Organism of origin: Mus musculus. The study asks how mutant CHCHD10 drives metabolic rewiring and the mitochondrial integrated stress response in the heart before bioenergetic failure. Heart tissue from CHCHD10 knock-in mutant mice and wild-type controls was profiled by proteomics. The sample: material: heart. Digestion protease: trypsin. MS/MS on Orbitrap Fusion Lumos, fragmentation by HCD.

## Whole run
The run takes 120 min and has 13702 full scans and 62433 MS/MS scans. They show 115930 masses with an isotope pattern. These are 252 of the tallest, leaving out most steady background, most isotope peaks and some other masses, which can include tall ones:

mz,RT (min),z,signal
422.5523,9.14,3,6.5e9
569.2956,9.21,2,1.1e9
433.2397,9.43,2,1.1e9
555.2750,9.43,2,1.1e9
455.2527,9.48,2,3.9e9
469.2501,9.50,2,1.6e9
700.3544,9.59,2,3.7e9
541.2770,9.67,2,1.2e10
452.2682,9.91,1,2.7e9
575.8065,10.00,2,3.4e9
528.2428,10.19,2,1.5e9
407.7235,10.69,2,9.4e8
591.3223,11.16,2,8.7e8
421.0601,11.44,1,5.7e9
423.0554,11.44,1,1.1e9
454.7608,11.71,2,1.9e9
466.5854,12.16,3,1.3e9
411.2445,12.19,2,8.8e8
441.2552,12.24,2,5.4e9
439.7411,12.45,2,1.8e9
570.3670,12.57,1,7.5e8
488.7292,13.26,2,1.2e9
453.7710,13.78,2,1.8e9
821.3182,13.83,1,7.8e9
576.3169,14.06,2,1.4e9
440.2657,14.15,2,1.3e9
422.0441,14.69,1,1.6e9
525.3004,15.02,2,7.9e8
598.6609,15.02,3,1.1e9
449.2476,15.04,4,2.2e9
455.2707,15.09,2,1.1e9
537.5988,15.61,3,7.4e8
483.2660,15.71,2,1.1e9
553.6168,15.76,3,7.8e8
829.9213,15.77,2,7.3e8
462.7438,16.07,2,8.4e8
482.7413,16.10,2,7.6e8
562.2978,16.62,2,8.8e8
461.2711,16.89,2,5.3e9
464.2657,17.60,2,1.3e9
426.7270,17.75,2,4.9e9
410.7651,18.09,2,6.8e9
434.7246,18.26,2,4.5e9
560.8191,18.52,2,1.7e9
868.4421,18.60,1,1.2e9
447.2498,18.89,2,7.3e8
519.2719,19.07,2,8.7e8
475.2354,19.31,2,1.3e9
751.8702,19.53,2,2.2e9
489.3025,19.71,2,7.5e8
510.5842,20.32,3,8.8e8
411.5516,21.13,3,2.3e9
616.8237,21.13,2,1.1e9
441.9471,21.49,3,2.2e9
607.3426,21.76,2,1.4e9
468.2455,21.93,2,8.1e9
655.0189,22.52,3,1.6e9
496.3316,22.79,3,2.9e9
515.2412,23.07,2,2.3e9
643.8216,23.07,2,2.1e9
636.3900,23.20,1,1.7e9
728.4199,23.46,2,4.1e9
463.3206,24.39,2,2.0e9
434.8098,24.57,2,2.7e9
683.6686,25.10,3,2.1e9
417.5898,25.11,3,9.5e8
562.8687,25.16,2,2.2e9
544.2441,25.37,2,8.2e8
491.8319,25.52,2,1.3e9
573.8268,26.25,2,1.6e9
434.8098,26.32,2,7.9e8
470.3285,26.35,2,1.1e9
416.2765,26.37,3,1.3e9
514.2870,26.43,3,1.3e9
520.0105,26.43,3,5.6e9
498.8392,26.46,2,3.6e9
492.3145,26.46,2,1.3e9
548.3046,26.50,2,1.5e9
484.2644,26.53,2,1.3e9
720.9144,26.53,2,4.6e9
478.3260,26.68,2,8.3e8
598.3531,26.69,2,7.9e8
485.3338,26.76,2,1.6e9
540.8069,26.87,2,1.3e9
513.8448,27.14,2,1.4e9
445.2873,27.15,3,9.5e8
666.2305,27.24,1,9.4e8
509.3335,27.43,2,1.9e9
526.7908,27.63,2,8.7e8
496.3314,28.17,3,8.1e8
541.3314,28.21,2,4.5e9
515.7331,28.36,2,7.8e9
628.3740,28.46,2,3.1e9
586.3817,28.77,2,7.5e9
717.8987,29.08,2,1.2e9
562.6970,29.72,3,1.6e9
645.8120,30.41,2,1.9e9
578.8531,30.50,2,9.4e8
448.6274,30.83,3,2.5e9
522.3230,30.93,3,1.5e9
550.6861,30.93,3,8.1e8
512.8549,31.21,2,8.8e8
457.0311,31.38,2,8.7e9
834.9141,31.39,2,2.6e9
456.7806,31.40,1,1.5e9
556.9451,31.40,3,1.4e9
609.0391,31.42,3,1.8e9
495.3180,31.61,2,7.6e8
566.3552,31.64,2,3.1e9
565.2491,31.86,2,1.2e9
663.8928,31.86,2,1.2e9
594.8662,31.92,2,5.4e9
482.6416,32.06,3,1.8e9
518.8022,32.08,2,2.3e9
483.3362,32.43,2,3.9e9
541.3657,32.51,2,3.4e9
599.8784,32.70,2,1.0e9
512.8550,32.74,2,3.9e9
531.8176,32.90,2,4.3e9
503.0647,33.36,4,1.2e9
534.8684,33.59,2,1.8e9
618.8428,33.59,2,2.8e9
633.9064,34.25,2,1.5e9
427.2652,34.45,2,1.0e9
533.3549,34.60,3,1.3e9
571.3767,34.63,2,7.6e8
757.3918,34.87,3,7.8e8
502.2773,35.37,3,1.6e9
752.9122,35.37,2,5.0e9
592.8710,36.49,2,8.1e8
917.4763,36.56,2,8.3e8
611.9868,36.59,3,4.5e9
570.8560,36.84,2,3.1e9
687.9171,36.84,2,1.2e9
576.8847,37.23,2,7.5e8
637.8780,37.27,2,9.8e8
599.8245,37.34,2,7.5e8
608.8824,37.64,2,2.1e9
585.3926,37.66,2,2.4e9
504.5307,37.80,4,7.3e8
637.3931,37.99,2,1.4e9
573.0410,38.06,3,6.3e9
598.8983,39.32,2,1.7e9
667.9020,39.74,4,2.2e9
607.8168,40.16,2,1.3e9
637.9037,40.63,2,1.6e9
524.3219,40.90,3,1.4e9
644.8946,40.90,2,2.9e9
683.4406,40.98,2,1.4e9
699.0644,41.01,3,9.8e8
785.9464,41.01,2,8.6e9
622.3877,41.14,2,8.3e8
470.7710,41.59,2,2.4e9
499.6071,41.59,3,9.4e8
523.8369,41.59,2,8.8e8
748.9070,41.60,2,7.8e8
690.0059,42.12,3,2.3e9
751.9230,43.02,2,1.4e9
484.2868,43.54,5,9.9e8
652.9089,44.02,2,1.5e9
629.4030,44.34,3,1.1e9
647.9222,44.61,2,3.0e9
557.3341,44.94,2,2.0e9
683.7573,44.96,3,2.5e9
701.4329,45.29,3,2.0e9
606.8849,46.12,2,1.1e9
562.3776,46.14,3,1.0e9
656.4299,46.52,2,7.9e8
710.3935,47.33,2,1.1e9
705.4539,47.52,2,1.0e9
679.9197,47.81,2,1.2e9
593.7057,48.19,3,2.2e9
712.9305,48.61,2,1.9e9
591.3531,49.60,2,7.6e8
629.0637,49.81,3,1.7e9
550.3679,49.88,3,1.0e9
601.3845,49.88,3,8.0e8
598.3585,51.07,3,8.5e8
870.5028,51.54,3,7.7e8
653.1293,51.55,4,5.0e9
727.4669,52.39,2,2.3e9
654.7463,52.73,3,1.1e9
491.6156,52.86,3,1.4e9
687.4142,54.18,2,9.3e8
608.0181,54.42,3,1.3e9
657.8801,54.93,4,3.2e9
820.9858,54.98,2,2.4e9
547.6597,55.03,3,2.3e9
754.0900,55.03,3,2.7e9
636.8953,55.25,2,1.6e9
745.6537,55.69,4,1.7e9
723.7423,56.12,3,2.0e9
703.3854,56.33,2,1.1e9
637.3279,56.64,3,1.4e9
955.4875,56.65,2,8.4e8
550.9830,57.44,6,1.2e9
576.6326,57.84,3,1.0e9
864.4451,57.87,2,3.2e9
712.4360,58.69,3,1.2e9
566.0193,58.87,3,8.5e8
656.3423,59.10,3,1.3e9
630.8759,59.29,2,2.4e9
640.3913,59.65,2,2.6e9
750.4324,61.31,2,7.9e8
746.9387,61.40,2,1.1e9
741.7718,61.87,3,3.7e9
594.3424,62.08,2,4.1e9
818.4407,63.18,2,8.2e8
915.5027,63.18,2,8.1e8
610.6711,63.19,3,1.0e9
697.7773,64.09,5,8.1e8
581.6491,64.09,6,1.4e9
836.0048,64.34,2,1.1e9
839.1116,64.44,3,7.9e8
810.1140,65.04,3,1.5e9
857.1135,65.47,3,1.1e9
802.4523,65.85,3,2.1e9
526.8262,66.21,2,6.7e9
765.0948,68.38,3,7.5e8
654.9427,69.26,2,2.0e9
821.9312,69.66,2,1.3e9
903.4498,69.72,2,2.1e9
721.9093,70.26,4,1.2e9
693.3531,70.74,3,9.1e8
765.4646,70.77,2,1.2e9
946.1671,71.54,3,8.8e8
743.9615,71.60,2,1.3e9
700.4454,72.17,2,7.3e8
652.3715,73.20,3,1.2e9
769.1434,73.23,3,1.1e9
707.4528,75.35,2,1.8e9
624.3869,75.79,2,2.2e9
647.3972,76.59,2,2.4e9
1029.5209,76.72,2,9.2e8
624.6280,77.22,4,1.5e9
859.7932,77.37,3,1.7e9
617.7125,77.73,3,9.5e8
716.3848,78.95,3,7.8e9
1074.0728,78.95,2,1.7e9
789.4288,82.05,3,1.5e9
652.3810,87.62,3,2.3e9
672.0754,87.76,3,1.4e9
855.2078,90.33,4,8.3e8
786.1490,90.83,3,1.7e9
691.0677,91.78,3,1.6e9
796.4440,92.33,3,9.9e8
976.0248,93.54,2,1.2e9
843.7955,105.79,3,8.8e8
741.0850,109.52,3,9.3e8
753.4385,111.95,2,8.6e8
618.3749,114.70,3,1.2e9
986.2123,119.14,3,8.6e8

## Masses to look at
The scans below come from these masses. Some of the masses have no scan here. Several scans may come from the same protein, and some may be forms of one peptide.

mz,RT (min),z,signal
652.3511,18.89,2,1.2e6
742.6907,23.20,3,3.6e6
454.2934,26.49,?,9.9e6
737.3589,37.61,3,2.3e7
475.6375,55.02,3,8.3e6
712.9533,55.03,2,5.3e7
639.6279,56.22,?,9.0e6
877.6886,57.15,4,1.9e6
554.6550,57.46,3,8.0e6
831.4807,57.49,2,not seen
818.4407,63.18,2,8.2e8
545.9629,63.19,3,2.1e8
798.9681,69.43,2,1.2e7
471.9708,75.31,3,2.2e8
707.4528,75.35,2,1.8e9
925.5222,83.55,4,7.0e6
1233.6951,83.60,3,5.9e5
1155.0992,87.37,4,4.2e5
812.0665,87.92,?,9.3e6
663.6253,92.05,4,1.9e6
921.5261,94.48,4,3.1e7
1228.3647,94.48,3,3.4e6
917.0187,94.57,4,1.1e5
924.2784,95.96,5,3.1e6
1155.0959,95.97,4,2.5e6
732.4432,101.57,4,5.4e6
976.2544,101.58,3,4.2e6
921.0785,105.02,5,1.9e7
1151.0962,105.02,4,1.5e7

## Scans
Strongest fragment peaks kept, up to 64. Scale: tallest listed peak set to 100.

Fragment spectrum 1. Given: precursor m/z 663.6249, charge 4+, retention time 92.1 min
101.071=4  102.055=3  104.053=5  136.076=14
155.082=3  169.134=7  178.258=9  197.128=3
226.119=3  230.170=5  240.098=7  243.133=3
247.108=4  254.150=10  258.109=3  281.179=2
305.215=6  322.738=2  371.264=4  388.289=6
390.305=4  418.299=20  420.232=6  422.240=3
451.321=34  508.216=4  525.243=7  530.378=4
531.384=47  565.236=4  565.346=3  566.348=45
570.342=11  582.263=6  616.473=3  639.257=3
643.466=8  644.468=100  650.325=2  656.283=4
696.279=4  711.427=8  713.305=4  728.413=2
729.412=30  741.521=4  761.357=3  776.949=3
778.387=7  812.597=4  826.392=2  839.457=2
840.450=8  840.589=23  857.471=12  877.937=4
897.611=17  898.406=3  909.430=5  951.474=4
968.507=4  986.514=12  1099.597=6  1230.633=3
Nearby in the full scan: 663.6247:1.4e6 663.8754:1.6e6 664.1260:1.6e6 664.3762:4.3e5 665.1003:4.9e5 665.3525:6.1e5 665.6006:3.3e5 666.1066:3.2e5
Matches: {"(+304.21)-LILPVGPAGGNQMLEQYDK(+304.21)": 0.99}
Protein: Protein-L-isoaspartate(D-aspartate) O-methyltransferase (Pcmt1, P23506)
Fragment matches: imm Q at 101.071, imm E at 102.055, imm M at 104.053, imm Y at 136.076, int(GP) at 155.082, int(PV-CO) at 169.134, int(PV) at 197.128, int(GPA) at 226.119, int(EQ-H2O) at 240.098, int(LE) at 243.133, int(PVG) at 254.150, int(EQ) at 258.109, tag ion at 305.215, a1 at 390.305, b1 at 418.299, y4-H2O^2 at 420.232, int(PVGPA) at 422.240, y1 at 451.321, int(PAGGNQ) at 525.243, b2 at 531.384, y2 at 566.348, a3 at 616.473, b3 at 644.468, y3 at 729.412, b4 at 741.521, a5 at 812.597, y4-H2O at 839.457, y4-NH3 at 840.450, b5 at 840.589, y4 at 857.471, y13^2 at 877.937, b6 at 897.611, y5-H2O at 968.507, y5 at 986.514, y6 at 1099.597, y7 at 1230.633

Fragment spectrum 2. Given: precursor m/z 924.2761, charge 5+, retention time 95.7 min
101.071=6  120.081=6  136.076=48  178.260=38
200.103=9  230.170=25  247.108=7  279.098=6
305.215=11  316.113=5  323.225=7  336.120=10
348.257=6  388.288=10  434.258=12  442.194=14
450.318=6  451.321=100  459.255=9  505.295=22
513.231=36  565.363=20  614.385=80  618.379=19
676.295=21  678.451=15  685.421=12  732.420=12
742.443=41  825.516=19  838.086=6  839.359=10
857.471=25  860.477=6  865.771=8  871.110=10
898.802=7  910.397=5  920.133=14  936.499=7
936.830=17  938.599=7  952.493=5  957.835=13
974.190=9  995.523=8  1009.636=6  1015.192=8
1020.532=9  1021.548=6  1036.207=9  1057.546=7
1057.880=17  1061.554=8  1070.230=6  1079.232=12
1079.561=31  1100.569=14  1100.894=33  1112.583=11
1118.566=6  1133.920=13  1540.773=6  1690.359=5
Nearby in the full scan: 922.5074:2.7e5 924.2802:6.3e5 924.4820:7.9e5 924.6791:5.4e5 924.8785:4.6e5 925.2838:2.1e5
Matches: {"(+304.21)-EAINQGM(+15.99)DEELERDEK(+304.21)VFLLGEEVAQYDGAYK(+304.21)": 0.99}
Protein: Pyruvate dehydrogenase E1 component subunit beta, mitochondrial (Pdhb, Q9D051)
Fragment matches: imm Q at 101.071, imm F at 120.081, imm Y at 136.076, int(AQ) at 200.103, int(YD) at 279.098, tag ion at 305.215, int(GEE) at 316.113, int(YDG) at 336.120, b1 at 434.258, y1 at 451.321, b2 at 505.295, y2 at 614.385, b3 at 618.379, y3 at 685.421, b4 at 732.420, y4 at 742.443, b16^3 at 838.086, y5 at 857.471, b5 at 860.477, b17^3 at 871.110, b18^3 at 920.133, b19^3 at 957.835, b20^3 at 995.523, y6 at 1020.532, b22^3 at 1057.546, b22^3 13C at 1057.880, b23^3 at 1100.569, b23^3 13C at 1100.894

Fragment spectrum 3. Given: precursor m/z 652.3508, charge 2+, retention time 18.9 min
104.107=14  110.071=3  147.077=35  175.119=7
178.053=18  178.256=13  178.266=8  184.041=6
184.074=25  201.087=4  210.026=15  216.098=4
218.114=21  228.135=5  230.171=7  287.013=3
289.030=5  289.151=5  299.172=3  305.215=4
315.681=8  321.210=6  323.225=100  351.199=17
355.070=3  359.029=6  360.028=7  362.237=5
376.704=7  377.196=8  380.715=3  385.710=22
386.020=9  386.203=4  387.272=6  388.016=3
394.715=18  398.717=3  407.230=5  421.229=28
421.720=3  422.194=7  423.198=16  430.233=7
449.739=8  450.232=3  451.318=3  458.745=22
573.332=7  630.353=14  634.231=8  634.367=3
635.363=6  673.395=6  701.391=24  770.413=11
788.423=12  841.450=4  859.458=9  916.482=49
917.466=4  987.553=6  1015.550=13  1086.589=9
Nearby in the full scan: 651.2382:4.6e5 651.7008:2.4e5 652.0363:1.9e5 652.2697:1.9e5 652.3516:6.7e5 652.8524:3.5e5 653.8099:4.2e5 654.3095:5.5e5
Matches: {"(+304.21)-GPNGASAGVAAQ": 0.99}
Protein: Pyruvate dehydrogenase E1 component subunit beta, mitochondrial (Pdhb, Q9D051)
Fragment matches: y1 at 147.077, y2-NH3 at 201.087, int(GAS) at 216.098, y2 at 218.114, int(AGV) at 228.135, y3 at 289.151, int(AGVA) at 299.172, tag ion at 305.215, b1 at 362.237, b3 at 573.332, b4 at 630.353, a5 at 673.395, b5 at 701.391, b6-H2O at 770.413, b6 at 788.423, b7-H2O at 841.450, b7 at 859.458, b8 at 916.482, a9 at 987.553, b9 at 1015.550, b10 at 1086.589

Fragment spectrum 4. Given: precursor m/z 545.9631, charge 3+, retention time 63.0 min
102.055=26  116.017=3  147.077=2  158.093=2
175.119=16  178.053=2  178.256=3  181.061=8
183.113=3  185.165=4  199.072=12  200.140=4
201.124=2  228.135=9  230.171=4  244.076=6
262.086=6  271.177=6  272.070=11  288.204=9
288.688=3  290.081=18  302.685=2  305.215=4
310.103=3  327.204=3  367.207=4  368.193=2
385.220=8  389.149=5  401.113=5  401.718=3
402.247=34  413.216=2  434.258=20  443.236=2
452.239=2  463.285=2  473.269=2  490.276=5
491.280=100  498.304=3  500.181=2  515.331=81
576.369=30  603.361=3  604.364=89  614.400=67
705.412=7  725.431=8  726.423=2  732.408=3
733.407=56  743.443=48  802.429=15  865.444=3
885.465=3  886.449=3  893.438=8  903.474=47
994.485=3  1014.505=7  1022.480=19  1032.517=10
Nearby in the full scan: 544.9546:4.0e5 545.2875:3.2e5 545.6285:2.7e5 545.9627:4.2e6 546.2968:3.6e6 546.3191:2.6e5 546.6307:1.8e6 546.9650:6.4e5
Matches: {"(+304.21)-EGIEC(+57.02)EVINLR": 0.99}
Protein: Pyruvate dehydrogenase E1 component subunit beta, mitochondrial (Pdhb, Q9D051)
Fragment matches: imm E at 102.055, y1-NH3 at 158.093, y1 at 175.119, int(IN-CO) at 200.140, int(IN) at 228.135, int(EC(+57.02)-CO) at 262.086, y2-NH3 at 271.177, int(EC(+57.02)-H2O) at 272.070, y2 at 288.204, int(EC(+57.02)) at 290.081, tag ion at 305.215, int(VIN) at 327.204, y3-NH3 at 385.220, int(C(+57.02)EV) at 389.149, y3 at 402.247, b1 at 434.258, y7-H2O^2 at 443.236, y7^2 at 452.239, a2 at 463.285, b2-H2O at 473.269, b2 at 491.280, y4-NH3 at 498.304, y4 at 515.331, a3 at 576.369, b3 at 604.364, y5 at 614.400, a4 at 705.412, y6-H2O at 725.431, y6-NH3 at 726.423, b4 at 733.407, y6 at 743.443, a5 at 865.444, y7-H2O at 885.465, y7-NH3 at 886.449, b5 at 893.438, y7 at 903.474, a6 at 994.485, y8-H2O at 1014.505, b6 at 1022.480, y8 at 1032.517

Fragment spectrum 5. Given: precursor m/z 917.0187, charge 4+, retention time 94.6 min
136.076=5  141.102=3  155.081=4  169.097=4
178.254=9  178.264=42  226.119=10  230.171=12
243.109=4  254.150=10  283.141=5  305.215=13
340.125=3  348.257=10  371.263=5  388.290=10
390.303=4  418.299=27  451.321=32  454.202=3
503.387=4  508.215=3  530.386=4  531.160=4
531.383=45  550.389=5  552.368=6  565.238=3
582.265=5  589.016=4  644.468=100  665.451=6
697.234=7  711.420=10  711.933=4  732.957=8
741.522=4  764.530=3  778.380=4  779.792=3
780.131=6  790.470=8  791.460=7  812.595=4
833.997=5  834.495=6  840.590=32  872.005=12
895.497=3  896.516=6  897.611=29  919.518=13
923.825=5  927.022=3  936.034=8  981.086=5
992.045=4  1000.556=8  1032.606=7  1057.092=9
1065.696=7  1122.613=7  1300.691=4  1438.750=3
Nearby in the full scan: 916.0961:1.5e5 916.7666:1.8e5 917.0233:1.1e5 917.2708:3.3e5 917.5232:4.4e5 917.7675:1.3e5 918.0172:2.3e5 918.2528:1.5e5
Compared with scan 1, the neutral mass is about 1013.58 Da heavier. The peaks in common include that scan's b1, b2, b3, b4, b5, b6 and y1.
Matches: {"(+304.21)-LILPVGPAGGNQMLEQYDK(+304.21)LQD(-18.01)GSVK(+304.21)": 0.60, "(+304.21)-LILPVGPAGGNQMLEQYDK(+304.21)LQDGS(-18.01)VK(+304.21)": 0.25}
The fragments leave the site open.
Protein: Protein-L-isoaspartate(D-aspartate) O-methyltransferase (Pcmt1, P23506)
Fragment matches for the leading candidate: imm Y at 136.076, int(PA-CO) at 141.102, int(GP) at 155.081, int(PA) at 169.097, int(GPA) at 226.119, int(NQ) at 243.109, int(PVG) at 254.150, int(GPAG) at 283.141, tag ion at 305.215, a1 at 390.303, b1 at 418.299, y1 at 451.321, a2 at 503.387, b2 at 531.383, y2 at 550.389, b3 at 644.468, y8^2 at 732.957, b4 at 741.522, y9^2 at 790.470, y5 at 791.460, a5 at 812.595, b5 at 840.590, y10^2 at 872.005, b6 at 897.611, y6 at 919.518, y11-H2O^2 at 927.022, y11^2 at 936.034, y12-NH3^2 at 992.045, y12^2 at 1000.556, y7 at 1032.606, y13^2 at 1057.092, b8 at 1065.696, y14^2 at 1122.613, y18^2 at 1300.691

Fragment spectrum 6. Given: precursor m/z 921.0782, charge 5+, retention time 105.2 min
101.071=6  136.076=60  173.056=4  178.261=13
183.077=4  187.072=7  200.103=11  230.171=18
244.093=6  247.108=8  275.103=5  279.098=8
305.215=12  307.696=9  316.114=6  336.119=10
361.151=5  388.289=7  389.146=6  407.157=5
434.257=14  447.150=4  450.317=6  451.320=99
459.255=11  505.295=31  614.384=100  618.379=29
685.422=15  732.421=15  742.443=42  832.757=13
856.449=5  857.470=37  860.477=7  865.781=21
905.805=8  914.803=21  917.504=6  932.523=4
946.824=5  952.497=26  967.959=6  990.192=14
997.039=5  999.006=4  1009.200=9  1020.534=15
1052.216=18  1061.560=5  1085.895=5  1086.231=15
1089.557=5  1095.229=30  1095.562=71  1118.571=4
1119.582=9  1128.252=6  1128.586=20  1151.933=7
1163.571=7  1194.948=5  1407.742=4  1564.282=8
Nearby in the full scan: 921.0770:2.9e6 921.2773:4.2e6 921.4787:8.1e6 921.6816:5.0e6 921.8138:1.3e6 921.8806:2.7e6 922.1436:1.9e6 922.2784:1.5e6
Against scan 2, the neutral mass is about 15.99 Da lighter. The peaks in common include scan 2's b4, b5, y1, y2, y3, y4, y5 and y6. Shifted by that mass, divided by the ion's charge: scan 2's b16^3 to 832.757, b17^3 to 865.781, b18^3 to 914.803, b19^3 to 952.497, b20^3 to 990.192.
Matches: {"(+304.21)-EAINQGMDEELERDEK(+304.21)VFLLGEEVAQYDGAYK(+304.21)": 0.99}
Protein: Pyruvate dehydrogenase E1 component subunit beta, mitochondrial (Pdhb, Q9D051)
Fragment matches: imm Q at 101.071, imm Y at 136.076, int(DG) at 173.056, int(GE) at 187.072, int(AQ) at 200.103, int(DGA) at 244.093, int(YD) at 279.098, tag ion at 305.215, y2^2 at 307.696, int(GEE) at 316.114, int(YDG) at 336.119, int(QYD) at 407.157, b1 at 434.257, y1 at 451.320, b2 at 505.295, y2 at 614.384, b3 at 618.379, y3 at 685.422, b4 at 732.421, y4 at 742.443, b16^3 at 832.757, y5 at 857.470, b5 at 860.477, b17^3 at 865.781, b18^3 at 914.803, b6 at 917.504, b19^3 at 952.497, b14^2 at 967.959, b20^3 at 990.192, b21^3 at 1009.200, y6 at 1020.534, b22^3 at 1052.216, b23^3 at 1095.229, b23^3 13C at 1095.562, b24^3 at 1128.252, b24^3 13C at 1128.586, b25^3 at 1151.933, b8 at 1163.571

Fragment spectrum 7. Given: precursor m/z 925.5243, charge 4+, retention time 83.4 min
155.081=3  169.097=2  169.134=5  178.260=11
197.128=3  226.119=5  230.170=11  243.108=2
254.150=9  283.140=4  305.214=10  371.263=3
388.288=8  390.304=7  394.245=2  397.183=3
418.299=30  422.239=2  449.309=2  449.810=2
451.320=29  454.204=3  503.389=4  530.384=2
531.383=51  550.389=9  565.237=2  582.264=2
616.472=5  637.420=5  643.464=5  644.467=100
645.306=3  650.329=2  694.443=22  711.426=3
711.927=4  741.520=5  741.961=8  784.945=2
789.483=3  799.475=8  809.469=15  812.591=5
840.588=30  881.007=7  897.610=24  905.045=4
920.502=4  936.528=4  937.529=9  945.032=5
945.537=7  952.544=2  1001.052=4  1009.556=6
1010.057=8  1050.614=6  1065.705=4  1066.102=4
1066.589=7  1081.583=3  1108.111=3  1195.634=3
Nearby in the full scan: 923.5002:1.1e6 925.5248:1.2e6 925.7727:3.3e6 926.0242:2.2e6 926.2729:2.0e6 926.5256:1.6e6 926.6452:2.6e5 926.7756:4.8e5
Relative to scan 1, the neutral mass is about 1047.60 Da heavier. The peaks in common include that scan's b1, b2, b3, b4, b5, b6 and y1.
Matches: {"(+304.21)-LILPVGPAGGNQM(+15.99)LEQYDK(+304.21)LQDGSVK(+304.21)": 0.99}
Protein: Protein-L-isoaspartate(D-aspartate) O-methyltransferase (Pcmt1, P23506)
Fragment matches: int(GP) at 155.081, int(PA) at 169.097, int(PV-CO) at 169.134, int(PV) at 197.128, int(GPA) at 226.119, int(NQ) at 243.108, int(PVG) at 254.150, int(GPAG) at 283.140, tag ion at 305.214, a1 at 390.304, int(PAGGN) at 397.183, b1 at 418.299, int(PVGPA) at 422.239, y1 at 451.320, a2 at 503.389, b2 at 531.383, y2 at 550.389, a3 at 616.472, y3 at 637.420, b3 at 644.467, y4 at 694.443, b4 at 741.520, y8^2 at 741.961, int(DK(+304.21)LQ) at 789.483, y9^2 at 799.475, y5 at 809.469, a5 at 812.591, b5 at 840.588, y10^2 at 881.007, b6 at 897.610, y6-NH3 at 920.502, y11-NH3^2 at 936.528, y6 at 937.529, y11^2 at 945.032, y11^2 13C at 945.537, y12-NH3^2 at 1001.052, y12^2 at 1009.556, y12^2 13C at 1010.057, y7 at 1050.614, b8 at 1065.705, y13^2 at 1066.102

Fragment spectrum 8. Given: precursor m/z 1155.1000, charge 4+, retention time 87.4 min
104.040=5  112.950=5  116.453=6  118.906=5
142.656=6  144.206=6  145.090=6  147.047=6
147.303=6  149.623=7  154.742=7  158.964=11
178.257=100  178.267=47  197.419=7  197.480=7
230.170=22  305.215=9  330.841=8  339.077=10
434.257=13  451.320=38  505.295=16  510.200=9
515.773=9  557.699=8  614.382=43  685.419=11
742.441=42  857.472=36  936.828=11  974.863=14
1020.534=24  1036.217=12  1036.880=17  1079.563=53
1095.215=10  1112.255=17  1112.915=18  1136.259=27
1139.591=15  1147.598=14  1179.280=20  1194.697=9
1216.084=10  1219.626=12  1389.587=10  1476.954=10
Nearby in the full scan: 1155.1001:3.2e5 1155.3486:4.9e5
The same neutral mass as scan 2, in a different charge state, but 8 min earlier. Recurring here: scan 2's b1, b2, y1, y2, y3, y4, y5 and y6.
Matches: {"(+304.21)-EAINQGM(+15.99)DEELERDEK(+304.21)VFLLGEEVAQYDGAYK(+304.21)": 0.90}
Protein: Pyruvate dehydrogenase E1 component subunit beta, mitochondrial (Pdhb, Q9D051)
Fragment matches: tag ion at 305.215, b1 at 434.257, y1 at 451.320, b2 at 505.295, y2 at 614.382, y3 at 685.419, y4 at 742.441, y5 at 857.472, y6 at 1020.534, y8 at 1219.626

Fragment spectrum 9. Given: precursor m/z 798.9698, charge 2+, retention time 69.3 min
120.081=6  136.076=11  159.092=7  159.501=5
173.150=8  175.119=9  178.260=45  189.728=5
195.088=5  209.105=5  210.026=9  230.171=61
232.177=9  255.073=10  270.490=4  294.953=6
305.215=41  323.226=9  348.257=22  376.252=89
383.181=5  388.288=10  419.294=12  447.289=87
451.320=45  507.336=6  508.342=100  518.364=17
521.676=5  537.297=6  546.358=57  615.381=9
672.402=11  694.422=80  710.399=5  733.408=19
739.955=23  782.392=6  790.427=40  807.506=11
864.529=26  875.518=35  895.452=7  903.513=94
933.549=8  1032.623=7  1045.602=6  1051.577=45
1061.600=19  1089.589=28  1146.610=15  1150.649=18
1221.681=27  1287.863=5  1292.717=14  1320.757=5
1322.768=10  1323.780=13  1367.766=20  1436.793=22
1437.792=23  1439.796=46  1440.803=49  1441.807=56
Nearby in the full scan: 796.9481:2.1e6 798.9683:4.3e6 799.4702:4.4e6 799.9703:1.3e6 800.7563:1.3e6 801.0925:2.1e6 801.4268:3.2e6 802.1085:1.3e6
Matches: {"(+304.21)-AAVSDAMVPK(+304.21)": 0.35, "anything else": 0.65}
Protein: Ankycorbin (Rai14, Q9EP71), if the peptide is right
Fragment matches: tag ion at 305.215, a1 at 348.257, b1 at 376.252, a2 at 419.294, b2 at 447.289, y1 at 451.320, a3 at 518.364, b3 at 546.358, b4-H2O at 615.381, y7 at 1051.577, b9 at 1146.610, y8 at 1150.649, y9 at 1221.681

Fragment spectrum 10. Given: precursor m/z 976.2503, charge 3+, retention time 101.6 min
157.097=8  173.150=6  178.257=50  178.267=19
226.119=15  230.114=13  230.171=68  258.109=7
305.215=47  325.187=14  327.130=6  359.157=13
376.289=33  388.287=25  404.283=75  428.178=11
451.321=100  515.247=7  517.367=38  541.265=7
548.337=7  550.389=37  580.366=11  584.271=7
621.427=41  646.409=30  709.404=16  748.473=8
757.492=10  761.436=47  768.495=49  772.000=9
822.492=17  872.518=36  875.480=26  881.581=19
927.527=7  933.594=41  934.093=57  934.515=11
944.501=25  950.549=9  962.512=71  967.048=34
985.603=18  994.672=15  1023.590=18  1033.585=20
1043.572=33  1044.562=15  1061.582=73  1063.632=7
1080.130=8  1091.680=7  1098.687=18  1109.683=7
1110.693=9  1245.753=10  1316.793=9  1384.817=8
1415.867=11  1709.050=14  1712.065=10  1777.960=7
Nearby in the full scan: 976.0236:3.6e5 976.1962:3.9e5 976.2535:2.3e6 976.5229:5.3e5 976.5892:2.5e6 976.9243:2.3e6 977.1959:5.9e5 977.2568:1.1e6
Matches: {"(+304.21)-VLEDNSVPQVK(+304.21)DIIFAVK(+304.21)": 0.99}
Protein: Pyruvate dehydrogenase E1 component subunit beta, mitochondrial (Pdhb, Q9D051)
Fragment matches: int(PQ) at 226.119, tag ion at 305.215, int(VPQ) at 325.187, a1 at 376.289, b1 at 404.283, y1 at 451.321, b2 at 517.367, int(K(+304.21)D) at 548.337, y2 at 550.389, y3 at 621.427, b3 at 646.409, int(PQVK(+304.21)) at 757.492, b4 at 761.436, y4 at 768.495, int(PQVK(+304.21)D) at 872.518, b5 at 875.480, y5 at 881.581, y11^2 at 933.594, y11^2 13C at 934.093, a6 at 934.515, b6-H2O at 944.501, b6 at 962.512, b12^2 at 967.048, int(PQVK(+304.21)DI) at 985.603, y6 at 994.672, b13^2 at 1023.590, a7 at 1033.585, b7-H2O at 1043.572, b7-NH3 at 1044.562, b7 at 1061.582, b14^2 at 1080.130, y7-H2O at 1091.680, y7 at 1109.683, y7 13C at 1110.693

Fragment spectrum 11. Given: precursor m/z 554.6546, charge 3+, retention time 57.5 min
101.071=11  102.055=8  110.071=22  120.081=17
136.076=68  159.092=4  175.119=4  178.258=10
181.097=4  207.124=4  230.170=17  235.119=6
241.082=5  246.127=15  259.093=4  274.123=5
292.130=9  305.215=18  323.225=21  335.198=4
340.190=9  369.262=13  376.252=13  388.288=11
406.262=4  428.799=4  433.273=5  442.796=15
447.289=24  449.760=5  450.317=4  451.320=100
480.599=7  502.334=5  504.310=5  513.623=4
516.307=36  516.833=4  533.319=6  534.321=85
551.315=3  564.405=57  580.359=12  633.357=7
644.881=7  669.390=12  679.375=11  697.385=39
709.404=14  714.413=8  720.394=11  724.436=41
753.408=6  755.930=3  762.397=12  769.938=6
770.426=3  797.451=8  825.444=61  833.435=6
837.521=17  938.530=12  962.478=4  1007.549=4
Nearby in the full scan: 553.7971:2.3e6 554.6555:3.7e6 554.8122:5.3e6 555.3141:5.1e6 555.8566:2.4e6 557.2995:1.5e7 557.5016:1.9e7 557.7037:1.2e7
Matches: {"(+304.21)-AASYQLC(+57.02)LK(+304.21)": 0.90}
Protein: PDZ and LIM domain protein 3 (Pdlim3, O70209)
Fragment matches: imm Q at 101.071, imm Y at 136.076, int(LC(+57.02)-CO) at 246.127, int(LC(+57.02)) at 274.123, int(YQ) at 292.130, tag ion at 305.215, b1 at 376.252, b2 at 447.289, y1 at 451.320, b3-H2O at 516.307, b3 at 534.321, y2 at 564.405, a4 at 669.390, b4-H2O at 679.375, b4 at 697.385, y3 at 724.436, a5 at 797.451, b5 at 825.444, y4 at 837.521, b6 at 938.530

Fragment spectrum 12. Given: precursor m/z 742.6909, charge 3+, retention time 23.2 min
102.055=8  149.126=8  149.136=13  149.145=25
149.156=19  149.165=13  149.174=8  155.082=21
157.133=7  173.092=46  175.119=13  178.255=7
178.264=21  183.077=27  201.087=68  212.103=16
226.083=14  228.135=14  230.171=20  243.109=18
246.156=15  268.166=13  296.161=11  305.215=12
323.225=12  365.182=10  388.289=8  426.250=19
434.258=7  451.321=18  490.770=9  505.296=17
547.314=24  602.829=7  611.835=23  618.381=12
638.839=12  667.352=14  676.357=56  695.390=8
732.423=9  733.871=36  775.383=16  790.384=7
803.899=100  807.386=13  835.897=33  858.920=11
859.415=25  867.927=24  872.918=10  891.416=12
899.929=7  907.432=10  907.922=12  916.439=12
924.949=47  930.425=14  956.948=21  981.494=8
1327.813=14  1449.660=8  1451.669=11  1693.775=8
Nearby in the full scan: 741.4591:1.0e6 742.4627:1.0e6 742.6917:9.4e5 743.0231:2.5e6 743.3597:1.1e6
Matches: {"EAINQGM(+15.99)DEELERDEK(+304.21)": 0.99}
Protein: Pyruvate dehydrogenase E1 component subunit beta, mitochondrial (Pdhb, Q9D051)
Fragment matches: a1 at 102.055, a2 at 173.092, b2-H2O at 183.077, b2 at 201.087, b3-H2O at 296.161, tag ion at 305.215, y4^2 at 426.250, y1 at 451.321, y5^2 at 490.770, y6^2 at 547.314, y7-H2O^2 at 602.829, y7^2 at 611.835, y8-H2O^2 at 667.352, y8^2 at 676.357, y3 at 695.390, y9^2 at 733.871, y10-CH4SO^2 at 775.383, y11-CH4SO^2 at 803.899, y10^2 at 807.386, y11^2 at 835.897, y12-CH4SO^2 at 867.927, y12-NH3^2 at 891.416, y12^2 at 899.929, y13-CH4SO^2 at 924.949, y13^2 at 956.948

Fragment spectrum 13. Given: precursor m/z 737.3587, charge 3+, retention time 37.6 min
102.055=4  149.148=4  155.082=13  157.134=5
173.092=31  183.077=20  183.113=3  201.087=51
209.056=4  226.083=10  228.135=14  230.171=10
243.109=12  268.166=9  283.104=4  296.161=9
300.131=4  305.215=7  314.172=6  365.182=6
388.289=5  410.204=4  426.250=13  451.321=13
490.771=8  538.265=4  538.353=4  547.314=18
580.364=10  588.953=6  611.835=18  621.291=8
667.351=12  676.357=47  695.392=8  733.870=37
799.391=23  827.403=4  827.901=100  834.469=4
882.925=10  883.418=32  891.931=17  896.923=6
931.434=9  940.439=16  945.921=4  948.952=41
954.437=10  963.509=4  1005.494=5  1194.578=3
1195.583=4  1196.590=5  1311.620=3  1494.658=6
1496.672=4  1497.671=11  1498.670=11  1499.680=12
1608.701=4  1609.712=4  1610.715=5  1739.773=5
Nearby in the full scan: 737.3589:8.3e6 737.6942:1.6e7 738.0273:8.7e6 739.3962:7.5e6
Against scan 12, the neutral mass is about 16.00 Da lighter. Recurring here: that scan's y1, y3, y4^2, y5^2, y6^2, y7^2, y8^2 and y9^2. Moved by the same mass, divided by the ion's charge: that scan's y10^2 to 799.391, y11^2 to 827.901, y12^2 to 891.931, y13^2 to 948.952.
Matches: {"EAINQGMDEELERDEK(+304.21)": 0.99}
Protein: Pyruvate dehydrogenase E1 component subunit beta, mitochondrial (Pdhb, Q9D051)
Fragment matches: a1 at 102.055, a2 at 173.092, b2-H2O at 183.077, b2 at 201.087, int(IN) at 228.135, int(NQ) at 243.109, b3-H2O at 296.161, int(NQG) at 300.131, tag ion at 305.215, b3 at 314.172, b4-H2O at 410.204, y4^2 at 426.250, y1 at 451.321, y5^2 at 490.771, b5-H2O at 538.265, y6^2 at 547.314, y2 at 580.364, y7^2 at 611.835, y8-H2O^2 at 667.351, y8^2 at 676.357, y3 at 695.392, y9^2 at 733.870, y10^2 at 799.391, y11^2 at 827.901, y4-NH3 at 834.469, y12-H2O^2 at 882.925, y12-NH3^2 at 883.418, y12^2 at 891.931, y13-NH3^2 at 940.439, y13^2 at 948.952, y5-NH3 at 963.509, y14^2 at 1005.494, b13-H2O at 1497.671, b13-H2O 13C at 1498.670, b13-H2O 13C2 at 1499.680

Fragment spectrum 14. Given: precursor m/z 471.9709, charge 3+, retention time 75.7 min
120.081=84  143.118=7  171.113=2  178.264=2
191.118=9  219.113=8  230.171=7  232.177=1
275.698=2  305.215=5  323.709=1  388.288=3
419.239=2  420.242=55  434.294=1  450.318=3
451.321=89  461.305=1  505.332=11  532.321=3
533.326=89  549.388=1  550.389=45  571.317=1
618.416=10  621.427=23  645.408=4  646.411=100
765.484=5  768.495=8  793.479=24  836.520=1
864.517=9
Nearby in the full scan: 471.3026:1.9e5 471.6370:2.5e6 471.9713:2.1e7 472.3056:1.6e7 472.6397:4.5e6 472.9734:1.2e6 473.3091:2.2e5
Relative to scan 10, the neutral mass is about 1512.84 Da lighter. Recurring here: that scan's y1, y2, y3 and y4.
Matches: {"(+304.21)-DIIFAVK(+304.21)": 0.99}
Protein: Pyruvate dehydrogenase E1 component subunit beta, mitochondrial (Pdhb, Q9D051)
Fragment matches: imm F at 120.081, int(AV-CO) at 143.118, int(AV) at 171.113, int(FA-CO) at 191.118, int(FA) at 219.113, y2^2 at 275.698, tag ion at 305.215, b1 at 420.242, y1-NH3 at 434.294, y1 at 451.321, a2 at 505.332, b2 at 533.326, y2 at 550.389, a3 at 618.416, y3 at 621.427, b3 at 646.411, a4 at 765.484, y4 at 768.495, b4 at 793.479, a5 at 836.520, b5 at 864.517

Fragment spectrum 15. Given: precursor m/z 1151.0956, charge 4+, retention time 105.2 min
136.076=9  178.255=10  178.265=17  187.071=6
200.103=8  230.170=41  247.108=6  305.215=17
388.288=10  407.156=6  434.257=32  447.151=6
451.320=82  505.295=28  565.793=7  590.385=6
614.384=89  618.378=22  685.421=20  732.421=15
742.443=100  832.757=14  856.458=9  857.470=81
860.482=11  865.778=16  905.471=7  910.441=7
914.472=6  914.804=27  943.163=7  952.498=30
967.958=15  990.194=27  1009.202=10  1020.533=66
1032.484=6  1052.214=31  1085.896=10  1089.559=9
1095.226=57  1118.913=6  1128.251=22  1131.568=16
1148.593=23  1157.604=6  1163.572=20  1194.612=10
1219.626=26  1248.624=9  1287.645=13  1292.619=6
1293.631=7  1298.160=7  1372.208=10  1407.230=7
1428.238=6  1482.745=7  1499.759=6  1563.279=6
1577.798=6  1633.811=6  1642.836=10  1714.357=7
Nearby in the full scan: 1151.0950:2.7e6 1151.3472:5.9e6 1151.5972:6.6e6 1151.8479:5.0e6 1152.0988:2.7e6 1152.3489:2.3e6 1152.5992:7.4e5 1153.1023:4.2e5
Same neutral mass as scan 6, at another charge and at about the same time. Shared peaks include scan 6's b23^3, b24^3, y1, y2, y3, y4, y5 and y6.
Matches: {"(+304.21)-EAINQGMDEELERDEK(+304.21)VFLLGEEVAQYDGAYK(+304.21)": 0.99}
Protein: Pyruvate dehydrogenase E1 component subunit beta, mitochondrial (Pdhb, Q9D051)
Fragment matches: imm Y at 136.076, int(GE) at 187.071, int(AQ) at 200.103, tag ion at 305.215, int(QYD) at 407.156, b1 at 434.257, y1 at 451.320, b2 at 505.295, y7-H2O^2 at 565.793, a3 at 590.385, y2 at 614.384, b3 at 618.378, y3 at 685.421, b4 at 732.421, y4 at 742.443, b16^3 at 832.757, y5 at 857.470, b5 at 860.482, b17^3 at 865.778, b13^2 at 910.441, b18^3 at 914.804, b19^3 at 952.498, b14^2 at 967.958, b20^3 at 990.194, b21^3 at 1009.202, y6 at 1020.533, b15^2 at 1032.484, b22^3 at 1052.214, b23^3 at 1095.226, b24^3 at 1128.251, y7-NH3 at 1131.568, y7 at 1148.593, b8 at 1163.572, b26^3 at 1194.612, y8 at 1219.626, b16^2 at 1248.624, b9 at 1292.619, b9 13C at 1293.631, b17^2 at 1298.160, b19^2 at 1428.238, y12 at 1633.811

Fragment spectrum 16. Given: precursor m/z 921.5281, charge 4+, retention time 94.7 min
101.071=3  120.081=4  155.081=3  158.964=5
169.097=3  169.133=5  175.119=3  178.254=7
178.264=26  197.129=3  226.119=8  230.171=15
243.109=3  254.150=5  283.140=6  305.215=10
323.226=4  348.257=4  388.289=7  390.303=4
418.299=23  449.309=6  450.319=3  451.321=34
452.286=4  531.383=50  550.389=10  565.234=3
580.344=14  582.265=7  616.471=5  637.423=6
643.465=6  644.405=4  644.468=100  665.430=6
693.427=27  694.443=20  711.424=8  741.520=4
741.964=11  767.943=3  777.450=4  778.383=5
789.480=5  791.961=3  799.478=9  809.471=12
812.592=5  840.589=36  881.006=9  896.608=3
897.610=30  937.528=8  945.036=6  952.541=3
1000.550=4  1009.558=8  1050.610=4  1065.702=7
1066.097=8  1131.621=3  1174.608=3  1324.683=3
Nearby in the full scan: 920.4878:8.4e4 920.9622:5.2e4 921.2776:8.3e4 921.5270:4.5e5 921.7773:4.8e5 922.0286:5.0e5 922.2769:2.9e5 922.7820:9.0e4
Compared with scan 7, this peptide measures about 15.98 Da lighter. Recurring here: that scan's y6, y7, y8^2, y9^2, y10^2, y11^2, y12^2 and y13^2.
Matches: {"(+304.21)-LILPVGPAGGNQMLEQYDK(+304.21)LQDGSVK(+304.21)": 0.99}
Protein: Protein-L-isoaspartate(D-aspartate) O-methyltransferase (Pcmt1, P23506)
Fragment matches: imm Q at 101.071, int(GP) at 155.081, int(PA) at 169.097, int(PV-CO) at 169.133, int(PV) at 197.129, int(GPA) at 226.119, int(NQ) at 243.109, int(PVG) at 254.150, int(GPAG) at 283.140, tag ion at 305.215, a1 at 390.303, b1 at 418.299, y1 at 451.321, b2 at 531.383, y2 at 550.389, a3 at 616.471, y3 at 637.423, b3 at 644.468, y4 at 694.443, b4 at 741.520, y8^2 at 741.964, int(DK(+304.21)LQ) at 789.480, y9^2 at 799.478, y5 at 809.471, a5 at 812.592, b5 at 840.589, y10^2 at 881.006, b6 at 897.610, y6 at 937.528, y11^2 at 945.036, y12-H2O^2 at 1000.550, y12^2 at 1009.558, y7 at 1050.610, b8 at 1065.702, y13^2 at 1066.097, y14^2 at 1131.621

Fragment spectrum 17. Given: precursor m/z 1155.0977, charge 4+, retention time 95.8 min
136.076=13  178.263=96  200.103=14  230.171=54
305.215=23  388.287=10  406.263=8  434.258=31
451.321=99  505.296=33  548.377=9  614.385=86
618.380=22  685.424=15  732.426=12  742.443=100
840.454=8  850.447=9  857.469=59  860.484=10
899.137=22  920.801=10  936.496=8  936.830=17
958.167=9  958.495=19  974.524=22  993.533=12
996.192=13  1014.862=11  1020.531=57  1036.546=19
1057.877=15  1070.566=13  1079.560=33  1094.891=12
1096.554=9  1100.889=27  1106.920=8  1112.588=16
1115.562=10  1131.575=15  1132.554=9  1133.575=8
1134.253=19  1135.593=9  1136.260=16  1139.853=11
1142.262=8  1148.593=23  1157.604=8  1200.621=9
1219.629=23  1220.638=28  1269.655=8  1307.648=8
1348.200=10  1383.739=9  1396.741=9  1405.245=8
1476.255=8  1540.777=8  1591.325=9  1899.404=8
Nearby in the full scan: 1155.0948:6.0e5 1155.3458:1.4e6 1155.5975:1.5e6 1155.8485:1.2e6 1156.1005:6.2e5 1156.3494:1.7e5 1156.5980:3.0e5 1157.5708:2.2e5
Same precursor as scan 8, but 8 min later. Recurring here: that scan's b2, y1, y2, y3, y4, y5, y6 and y8.
Matches: {"(+304.21)-EAINQGM(+15.99)DEELERDEK(+304.21)VFLLGEEVAQYDGAYK(+304.21)": 0.90}
Protein: Pyruvate dehydrogenase E1 component subunit beta, mitochondrial (Pdhb, Q9D051)
Fragment matches: imm Y at 136.076, int(AQ) at 200.103, tag ion at 305.215, a1 at 406.263, b1 at 434.258, y1 at 451.321, b2 at 505.296, y2 at 614.385, b3 at 618.380, y3 at 685.424, b4 at 732.426, y4 at 742.443, y5 at 857.469, b5 at 860.484, y6 at 1020.531, b8-CH4SO at 1115.562, y7-NH3 at 1131.575, b24^3 at 1133.575, y7 at 1148.593, y8 at 1219.629, y8 13C at 1220.638

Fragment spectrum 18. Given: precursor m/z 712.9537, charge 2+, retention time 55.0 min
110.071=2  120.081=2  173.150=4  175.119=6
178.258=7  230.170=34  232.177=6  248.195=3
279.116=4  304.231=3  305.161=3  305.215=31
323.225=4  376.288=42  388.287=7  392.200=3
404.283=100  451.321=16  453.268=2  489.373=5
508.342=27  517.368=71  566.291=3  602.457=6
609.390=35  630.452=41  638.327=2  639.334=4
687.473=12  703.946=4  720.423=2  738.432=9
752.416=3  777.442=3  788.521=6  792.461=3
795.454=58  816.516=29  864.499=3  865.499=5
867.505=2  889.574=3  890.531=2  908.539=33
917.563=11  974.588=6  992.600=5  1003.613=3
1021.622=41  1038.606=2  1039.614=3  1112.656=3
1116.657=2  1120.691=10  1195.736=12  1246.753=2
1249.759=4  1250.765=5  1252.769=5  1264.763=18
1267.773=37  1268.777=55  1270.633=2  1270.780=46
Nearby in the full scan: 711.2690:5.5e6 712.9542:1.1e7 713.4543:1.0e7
Matches: {"(+304.21)-VLLGETGK(+304.21)": 0.99}
Protein: Small ribosomal subunit protein uS17 (Rps11, P62281)
Fragment matches: tag ion at 305.215, a1 at 376.288, b1 at 404.283, y1 at 451.321, a2 at 489.373, y2 at 508.342, b2 at 517.368, a3 at 602.457, y3 at 609.390, b3 at 630.452, b4 at 687.473, p-H2O^2 at 703.946, y4-H2O at 720.423, y4 at 738.432, y5-H2O at 777.442, a5 at 788.521, y5 at 795.454, b5 at 816.516, a6 at 889.574, y6-H2O at 890.531, y6 at 908.539, b6 at 917.563, b7 at 974.588, y7-H2O at 1003.613, y7 at 1021.622

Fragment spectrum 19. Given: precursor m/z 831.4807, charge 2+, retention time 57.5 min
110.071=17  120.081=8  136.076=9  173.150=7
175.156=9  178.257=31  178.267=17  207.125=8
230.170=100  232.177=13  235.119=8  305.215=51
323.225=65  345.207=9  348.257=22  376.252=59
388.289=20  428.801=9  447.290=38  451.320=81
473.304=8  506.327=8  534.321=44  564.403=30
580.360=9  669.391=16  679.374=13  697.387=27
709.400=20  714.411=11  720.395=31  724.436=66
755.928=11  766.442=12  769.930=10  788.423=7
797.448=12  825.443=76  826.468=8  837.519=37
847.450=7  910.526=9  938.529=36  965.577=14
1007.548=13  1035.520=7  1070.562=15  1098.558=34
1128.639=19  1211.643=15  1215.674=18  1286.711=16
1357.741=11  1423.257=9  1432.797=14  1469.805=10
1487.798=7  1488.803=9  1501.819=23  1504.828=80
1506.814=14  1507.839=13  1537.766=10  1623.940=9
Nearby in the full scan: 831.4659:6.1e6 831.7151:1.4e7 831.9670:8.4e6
The same neutral mass as scan 11, at another charge and at about the same time. The peaks in common include scan 11's b3, b4, b5, b6, y1, y2, y3 and y4.
Matches: {"(+304.21)-AASYQLC(+57.02)LK(+304.21)": 0.99}
Protein: PDZ and LIM domain protein 3 (Pdlim3, O70209)
Fragment matches: imm Y at 136.076, tag ion at 305.215, a1 at 348.257, b1 at 376.252, b2 at 447.290, y1 at 451.320, a3 at 506.327, b3 at 534.321, y2 at 564.403, a4 at 669.391, b4-H2O at 679.374, b4 at 697.387, y3 at 724.436, a5 at 797.448, b5 at 825.443, y4 at 837.519, a6 at 910.526, b6 at 938.529, y5 at 965.577, a7 at 1070.562, b7 at 1098.558, y6 at 1128.639, b8 at 1211.643, y7 at 1215.674, y8 at 1286.711

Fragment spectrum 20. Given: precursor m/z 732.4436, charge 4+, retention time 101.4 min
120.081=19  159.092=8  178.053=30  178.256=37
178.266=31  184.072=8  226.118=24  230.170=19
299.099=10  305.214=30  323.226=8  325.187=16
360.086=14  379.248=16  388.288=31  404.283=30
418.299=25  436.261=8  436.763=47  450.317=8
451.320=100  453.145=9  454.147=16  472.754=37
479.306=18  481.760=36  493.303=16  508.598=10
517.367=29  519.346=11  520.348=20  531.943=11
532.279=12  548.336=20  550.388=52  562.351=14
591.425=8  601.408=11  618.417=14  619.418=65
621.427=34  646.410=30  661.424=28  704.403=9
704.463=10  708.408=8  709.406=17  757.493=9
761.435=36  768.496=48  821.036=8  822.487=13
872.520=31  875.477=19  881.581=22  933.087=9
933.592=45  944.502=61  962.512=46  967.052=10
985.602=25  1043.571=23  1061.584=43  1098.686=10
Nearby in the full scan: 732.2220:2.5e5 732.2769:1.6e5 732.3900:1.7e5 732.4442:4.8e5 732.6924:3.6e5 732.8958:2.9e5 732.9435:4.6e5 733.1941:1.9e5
Same neutral mass as scan 10, at another charge and at about the same time. Shared peaks include scan 10's b7, b12^2, y1, y2, y3, y4, y5 and y11^2.
Matches: {"(+304.21)-VLEDNSVPQVK(+304.21)DIIFAVK(+304.21)": 0.99}
Protein: Pyruvate dehydrogenase E1 component subunit beta, mitochondrial (Pdhb, Q9D051)
Fragment matches: imm F at 120.081, int(PQ) at 226.118, tag ion at 305.214, int(VPQ) at 325.187, b1 at 404.283, y1 at 451.320, b2 at 517.367, int(K(+304.21)D) at 548.336, y2 at 550.388, a3 at 618.417, y3 at 621.427, b3 at 646.410, int(K(+304.21)DI) at 661.424, int(PQVK(+304.21)) at 757.493, b4 at 761.435, y4 at 768.496, y9^2 at 821.036, int(PQVK(+304.21)D) at 872.520, b5 at 875.477, y5 at 881.581, y11^2 at 933.592, b6-H2O at 944.502, b6 at 962.512, b12^2 at 967.052, int(PQVK(+304.21)DI) at 985.602, b7-H2O at 1043.571, b7 at 1061.584

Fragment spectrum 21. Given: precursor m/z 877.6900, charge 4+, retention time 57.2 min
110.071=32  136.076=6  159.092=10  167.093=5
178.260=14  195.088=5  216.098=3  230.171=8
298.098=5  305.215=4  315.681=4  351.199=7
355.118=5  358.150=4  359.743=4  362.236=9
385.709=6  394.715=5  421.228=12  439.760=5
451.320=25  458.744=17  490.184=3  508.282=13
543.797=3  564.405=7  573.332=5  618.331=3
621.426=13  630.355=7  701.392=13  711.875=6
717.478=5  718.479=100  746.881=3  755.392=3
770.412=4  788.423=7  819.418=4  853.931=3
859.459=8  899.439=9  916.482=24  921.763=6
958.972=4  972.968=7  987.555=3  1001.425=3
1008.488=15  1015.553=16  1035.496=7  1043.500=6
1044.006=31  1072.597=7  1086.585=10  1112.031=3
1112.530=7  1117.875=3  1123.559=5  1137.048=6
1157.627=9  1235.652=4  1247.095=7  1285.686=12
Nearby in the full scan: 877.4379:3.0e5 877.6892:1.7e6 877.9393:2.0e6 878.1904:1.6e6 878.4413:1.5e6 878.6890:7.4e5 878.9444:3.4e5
Compared with scan 3, the neutral mass is about 2204.04 Da heavier. The peaks in common include that scan's b3, b4, b5, b6, b7, b8, b9 and b10.
Matches: {"(+304.21)-GPNGASAGVAAQHSQC(+57.02)FAAWYGHC(+57.02)PGLK(+304.21)": 0.99}
Protein: Pyruvate dehydrogenase E1 component subunit beta, mitochondrial (Pdhb, Q9D051)
Fragment matches: imm H at 110.071, imm Y at 136.076, imm W at 159.092, int(GH-CO) at 167.093, int(GH) at 195.088, int(SQ) at 216.098, int(HC(+57.02)) at 298.098, tag ion at 305.215, int(GHC(+57.02)) at 355.118, int(YGH) at 358.150, y4^2 at 359.743, b1 at 362.236, y5^2 at 439.760, y1 at 451.320, y2 at 564.405, b3 at 573.332, y8^2 at 618.331, y3 at 621.426, b4 at 630.355, b5 at 701.392, b13^2 at 711.875, y4 at 718.479, b14^2 at 755.392, b6-H2O at 770.412, b6 at 788.423, b15^2 at 819.418, b7 at 859.459, b16^2 at 899.439, b8 at 916.482, b17^2 at 972.968, a9 at 987.555, b18^2 at 1008.488, b9 at 1015.553, b19-NH3^2 at 1035.496, y15^2 at 1043.500, b19^2 at 1044.006, y7 at 1072.597, b10 at 1086.585, y16^2 at 1112.031, y16^2 13C at 1112.530, b20^2 at 1137.048, b11 at 1157.627, y8 at 1235.652, b22^2 at 1247.095, b12 at 1285.686

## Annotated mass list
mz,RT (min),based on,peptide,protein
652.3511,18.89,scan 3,(+304.21)-GPNGASAGVAAQ,Pdhb
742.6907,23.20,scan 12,EAINQGM(+15.99)DEELERDEK(+304.21),Pdhb
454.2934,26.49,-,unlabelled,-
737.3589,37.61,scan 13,EAINQGMDEELERDEK(+304.21),Pdhb
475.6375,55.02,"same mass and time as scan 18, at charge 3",(+304.21)-VLLGETGK(+304.21),Rps11
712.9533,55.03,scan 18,(+304.21)-VLLGETGK(+304.21),Rps11
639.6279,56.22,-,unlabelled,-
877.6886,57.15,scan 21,(+304.21)-GPNGASAGVAAQHSQC(+57.02)FAAWYGHC(+57.02)PGLK(+304.21),Pdhb
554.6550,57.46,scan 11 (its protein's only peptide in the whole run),(+304.21)-AASYQLC(+57.02)LK(+304.21),Pdlim3 (rests on one peptide)
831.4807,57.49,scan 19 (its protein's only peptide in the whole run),(+304.21)-AASYQLC(+57.02)LK(+304.21),Pdlim3 (rests on one peptide)
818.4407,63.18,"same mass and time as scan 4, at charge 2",(+304.21)-EGIEC(+57.02)EVINLR,Pdhb
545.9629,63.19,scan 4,(+304.21)-EGIEC(+57.02)EVINLR,Pdhb
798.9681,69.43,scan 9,(+304.21)-AAVSDAMVPK(+304.21) (only a guess),"Rai14, if the peptide is right"
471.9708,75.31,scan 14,(+304.21)-DIIFAVK(+304.21),Pdhb
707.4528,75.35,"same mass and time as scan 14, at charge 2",(+304.21)-DIIFAVK(+304.21),Pdhb
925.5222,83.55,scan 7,(+304.21)-LILPVGPAGGNQM(+15.99)LEQYDK(+304.21)LQDGSVK(+304.21),Pcmt1
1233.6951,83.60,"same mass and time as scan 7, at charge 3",(+304.21)-LILPVGPAGGNQM(+15.99)LEQYDK(+304.21)LQDGSVK(+304.21),Pcmt1
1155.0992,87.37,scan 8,(+304.21)-EAINQGM(+15.99)DEELERDEK(+304.21)VFLLGEEVAQYDGAYK(+304.21),Pdhb
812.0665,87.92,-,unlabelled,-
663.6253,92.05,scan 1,(+304.21)-LILPVGPAGGNQMLEQYDK(+304.21),Pcmt1
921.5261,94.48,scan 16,(+304.21)-LILPVGPAGGNQMLEQYDK(+304.21)LQDGSVK(+304.21),Pcmt1
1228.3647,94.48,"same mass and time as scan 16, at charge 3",(+304.21)-LILPVGPAGGNQMLEQYDK(+304.21)LQDGSVK(+304.21),Pcmt1
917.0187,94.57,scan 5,(+304.21)-LILPVGPAGGNQMLEQYDK(+304.21)LQD(-18.01)GSVK(+304.21) (site uncertain),Pcmt1
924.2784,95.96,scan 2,(+304.21)-EAINQGM(+15.99)DEELERDEK(+304.21)VFLLGEEVAQYDGAYK(+304.21),Pdhb
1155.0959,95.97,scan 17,(+304.21)-EAINQGM(+15.99)DEELERDEK(+304.21)VFLLGEEVAQYDGAYK(+304.21),Pdhb
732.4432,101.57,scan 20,(+304.21)-VLEDNSVPQVK(+304.21)DIIFAVK(+304.21),Pdhb
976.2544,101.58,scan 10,(+304.21)-VLEDNSVPQVK(+304.21)DIIFAVK(+304.21),Pdhb
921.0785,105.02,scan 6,(+304.21)-EAINQGMDEELERDEK(+304.21)VFLLGEEVAQYDGAYK(+304.21),Pdhb
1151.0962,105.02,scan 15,(+304.21)-EAINQGMDEELERDEK(+304.21)VFLLGEEVAQYDGAYK(+304.21),Pdhb

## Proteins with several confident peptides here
- Scans 1, 5, 7 and 16: 2 peptides of Protein-L-isoaspartate(D-aspartate) O-methyltransferase (Pcmt1, P23506). These scans cover residues 179-204 of its 227 residues.
- Scans 2, 3, 4, 6, 8, 10, 12, 13, 14, 15, 17, 20 and 21: 7 peptides of Pyruvate dehydrogenase E1 component subunit beta, mitochondrial (Pdhb, Q9D051). These scans cover residues 37-68, 146-173, 259-269 and 337-354 of its 359 residues.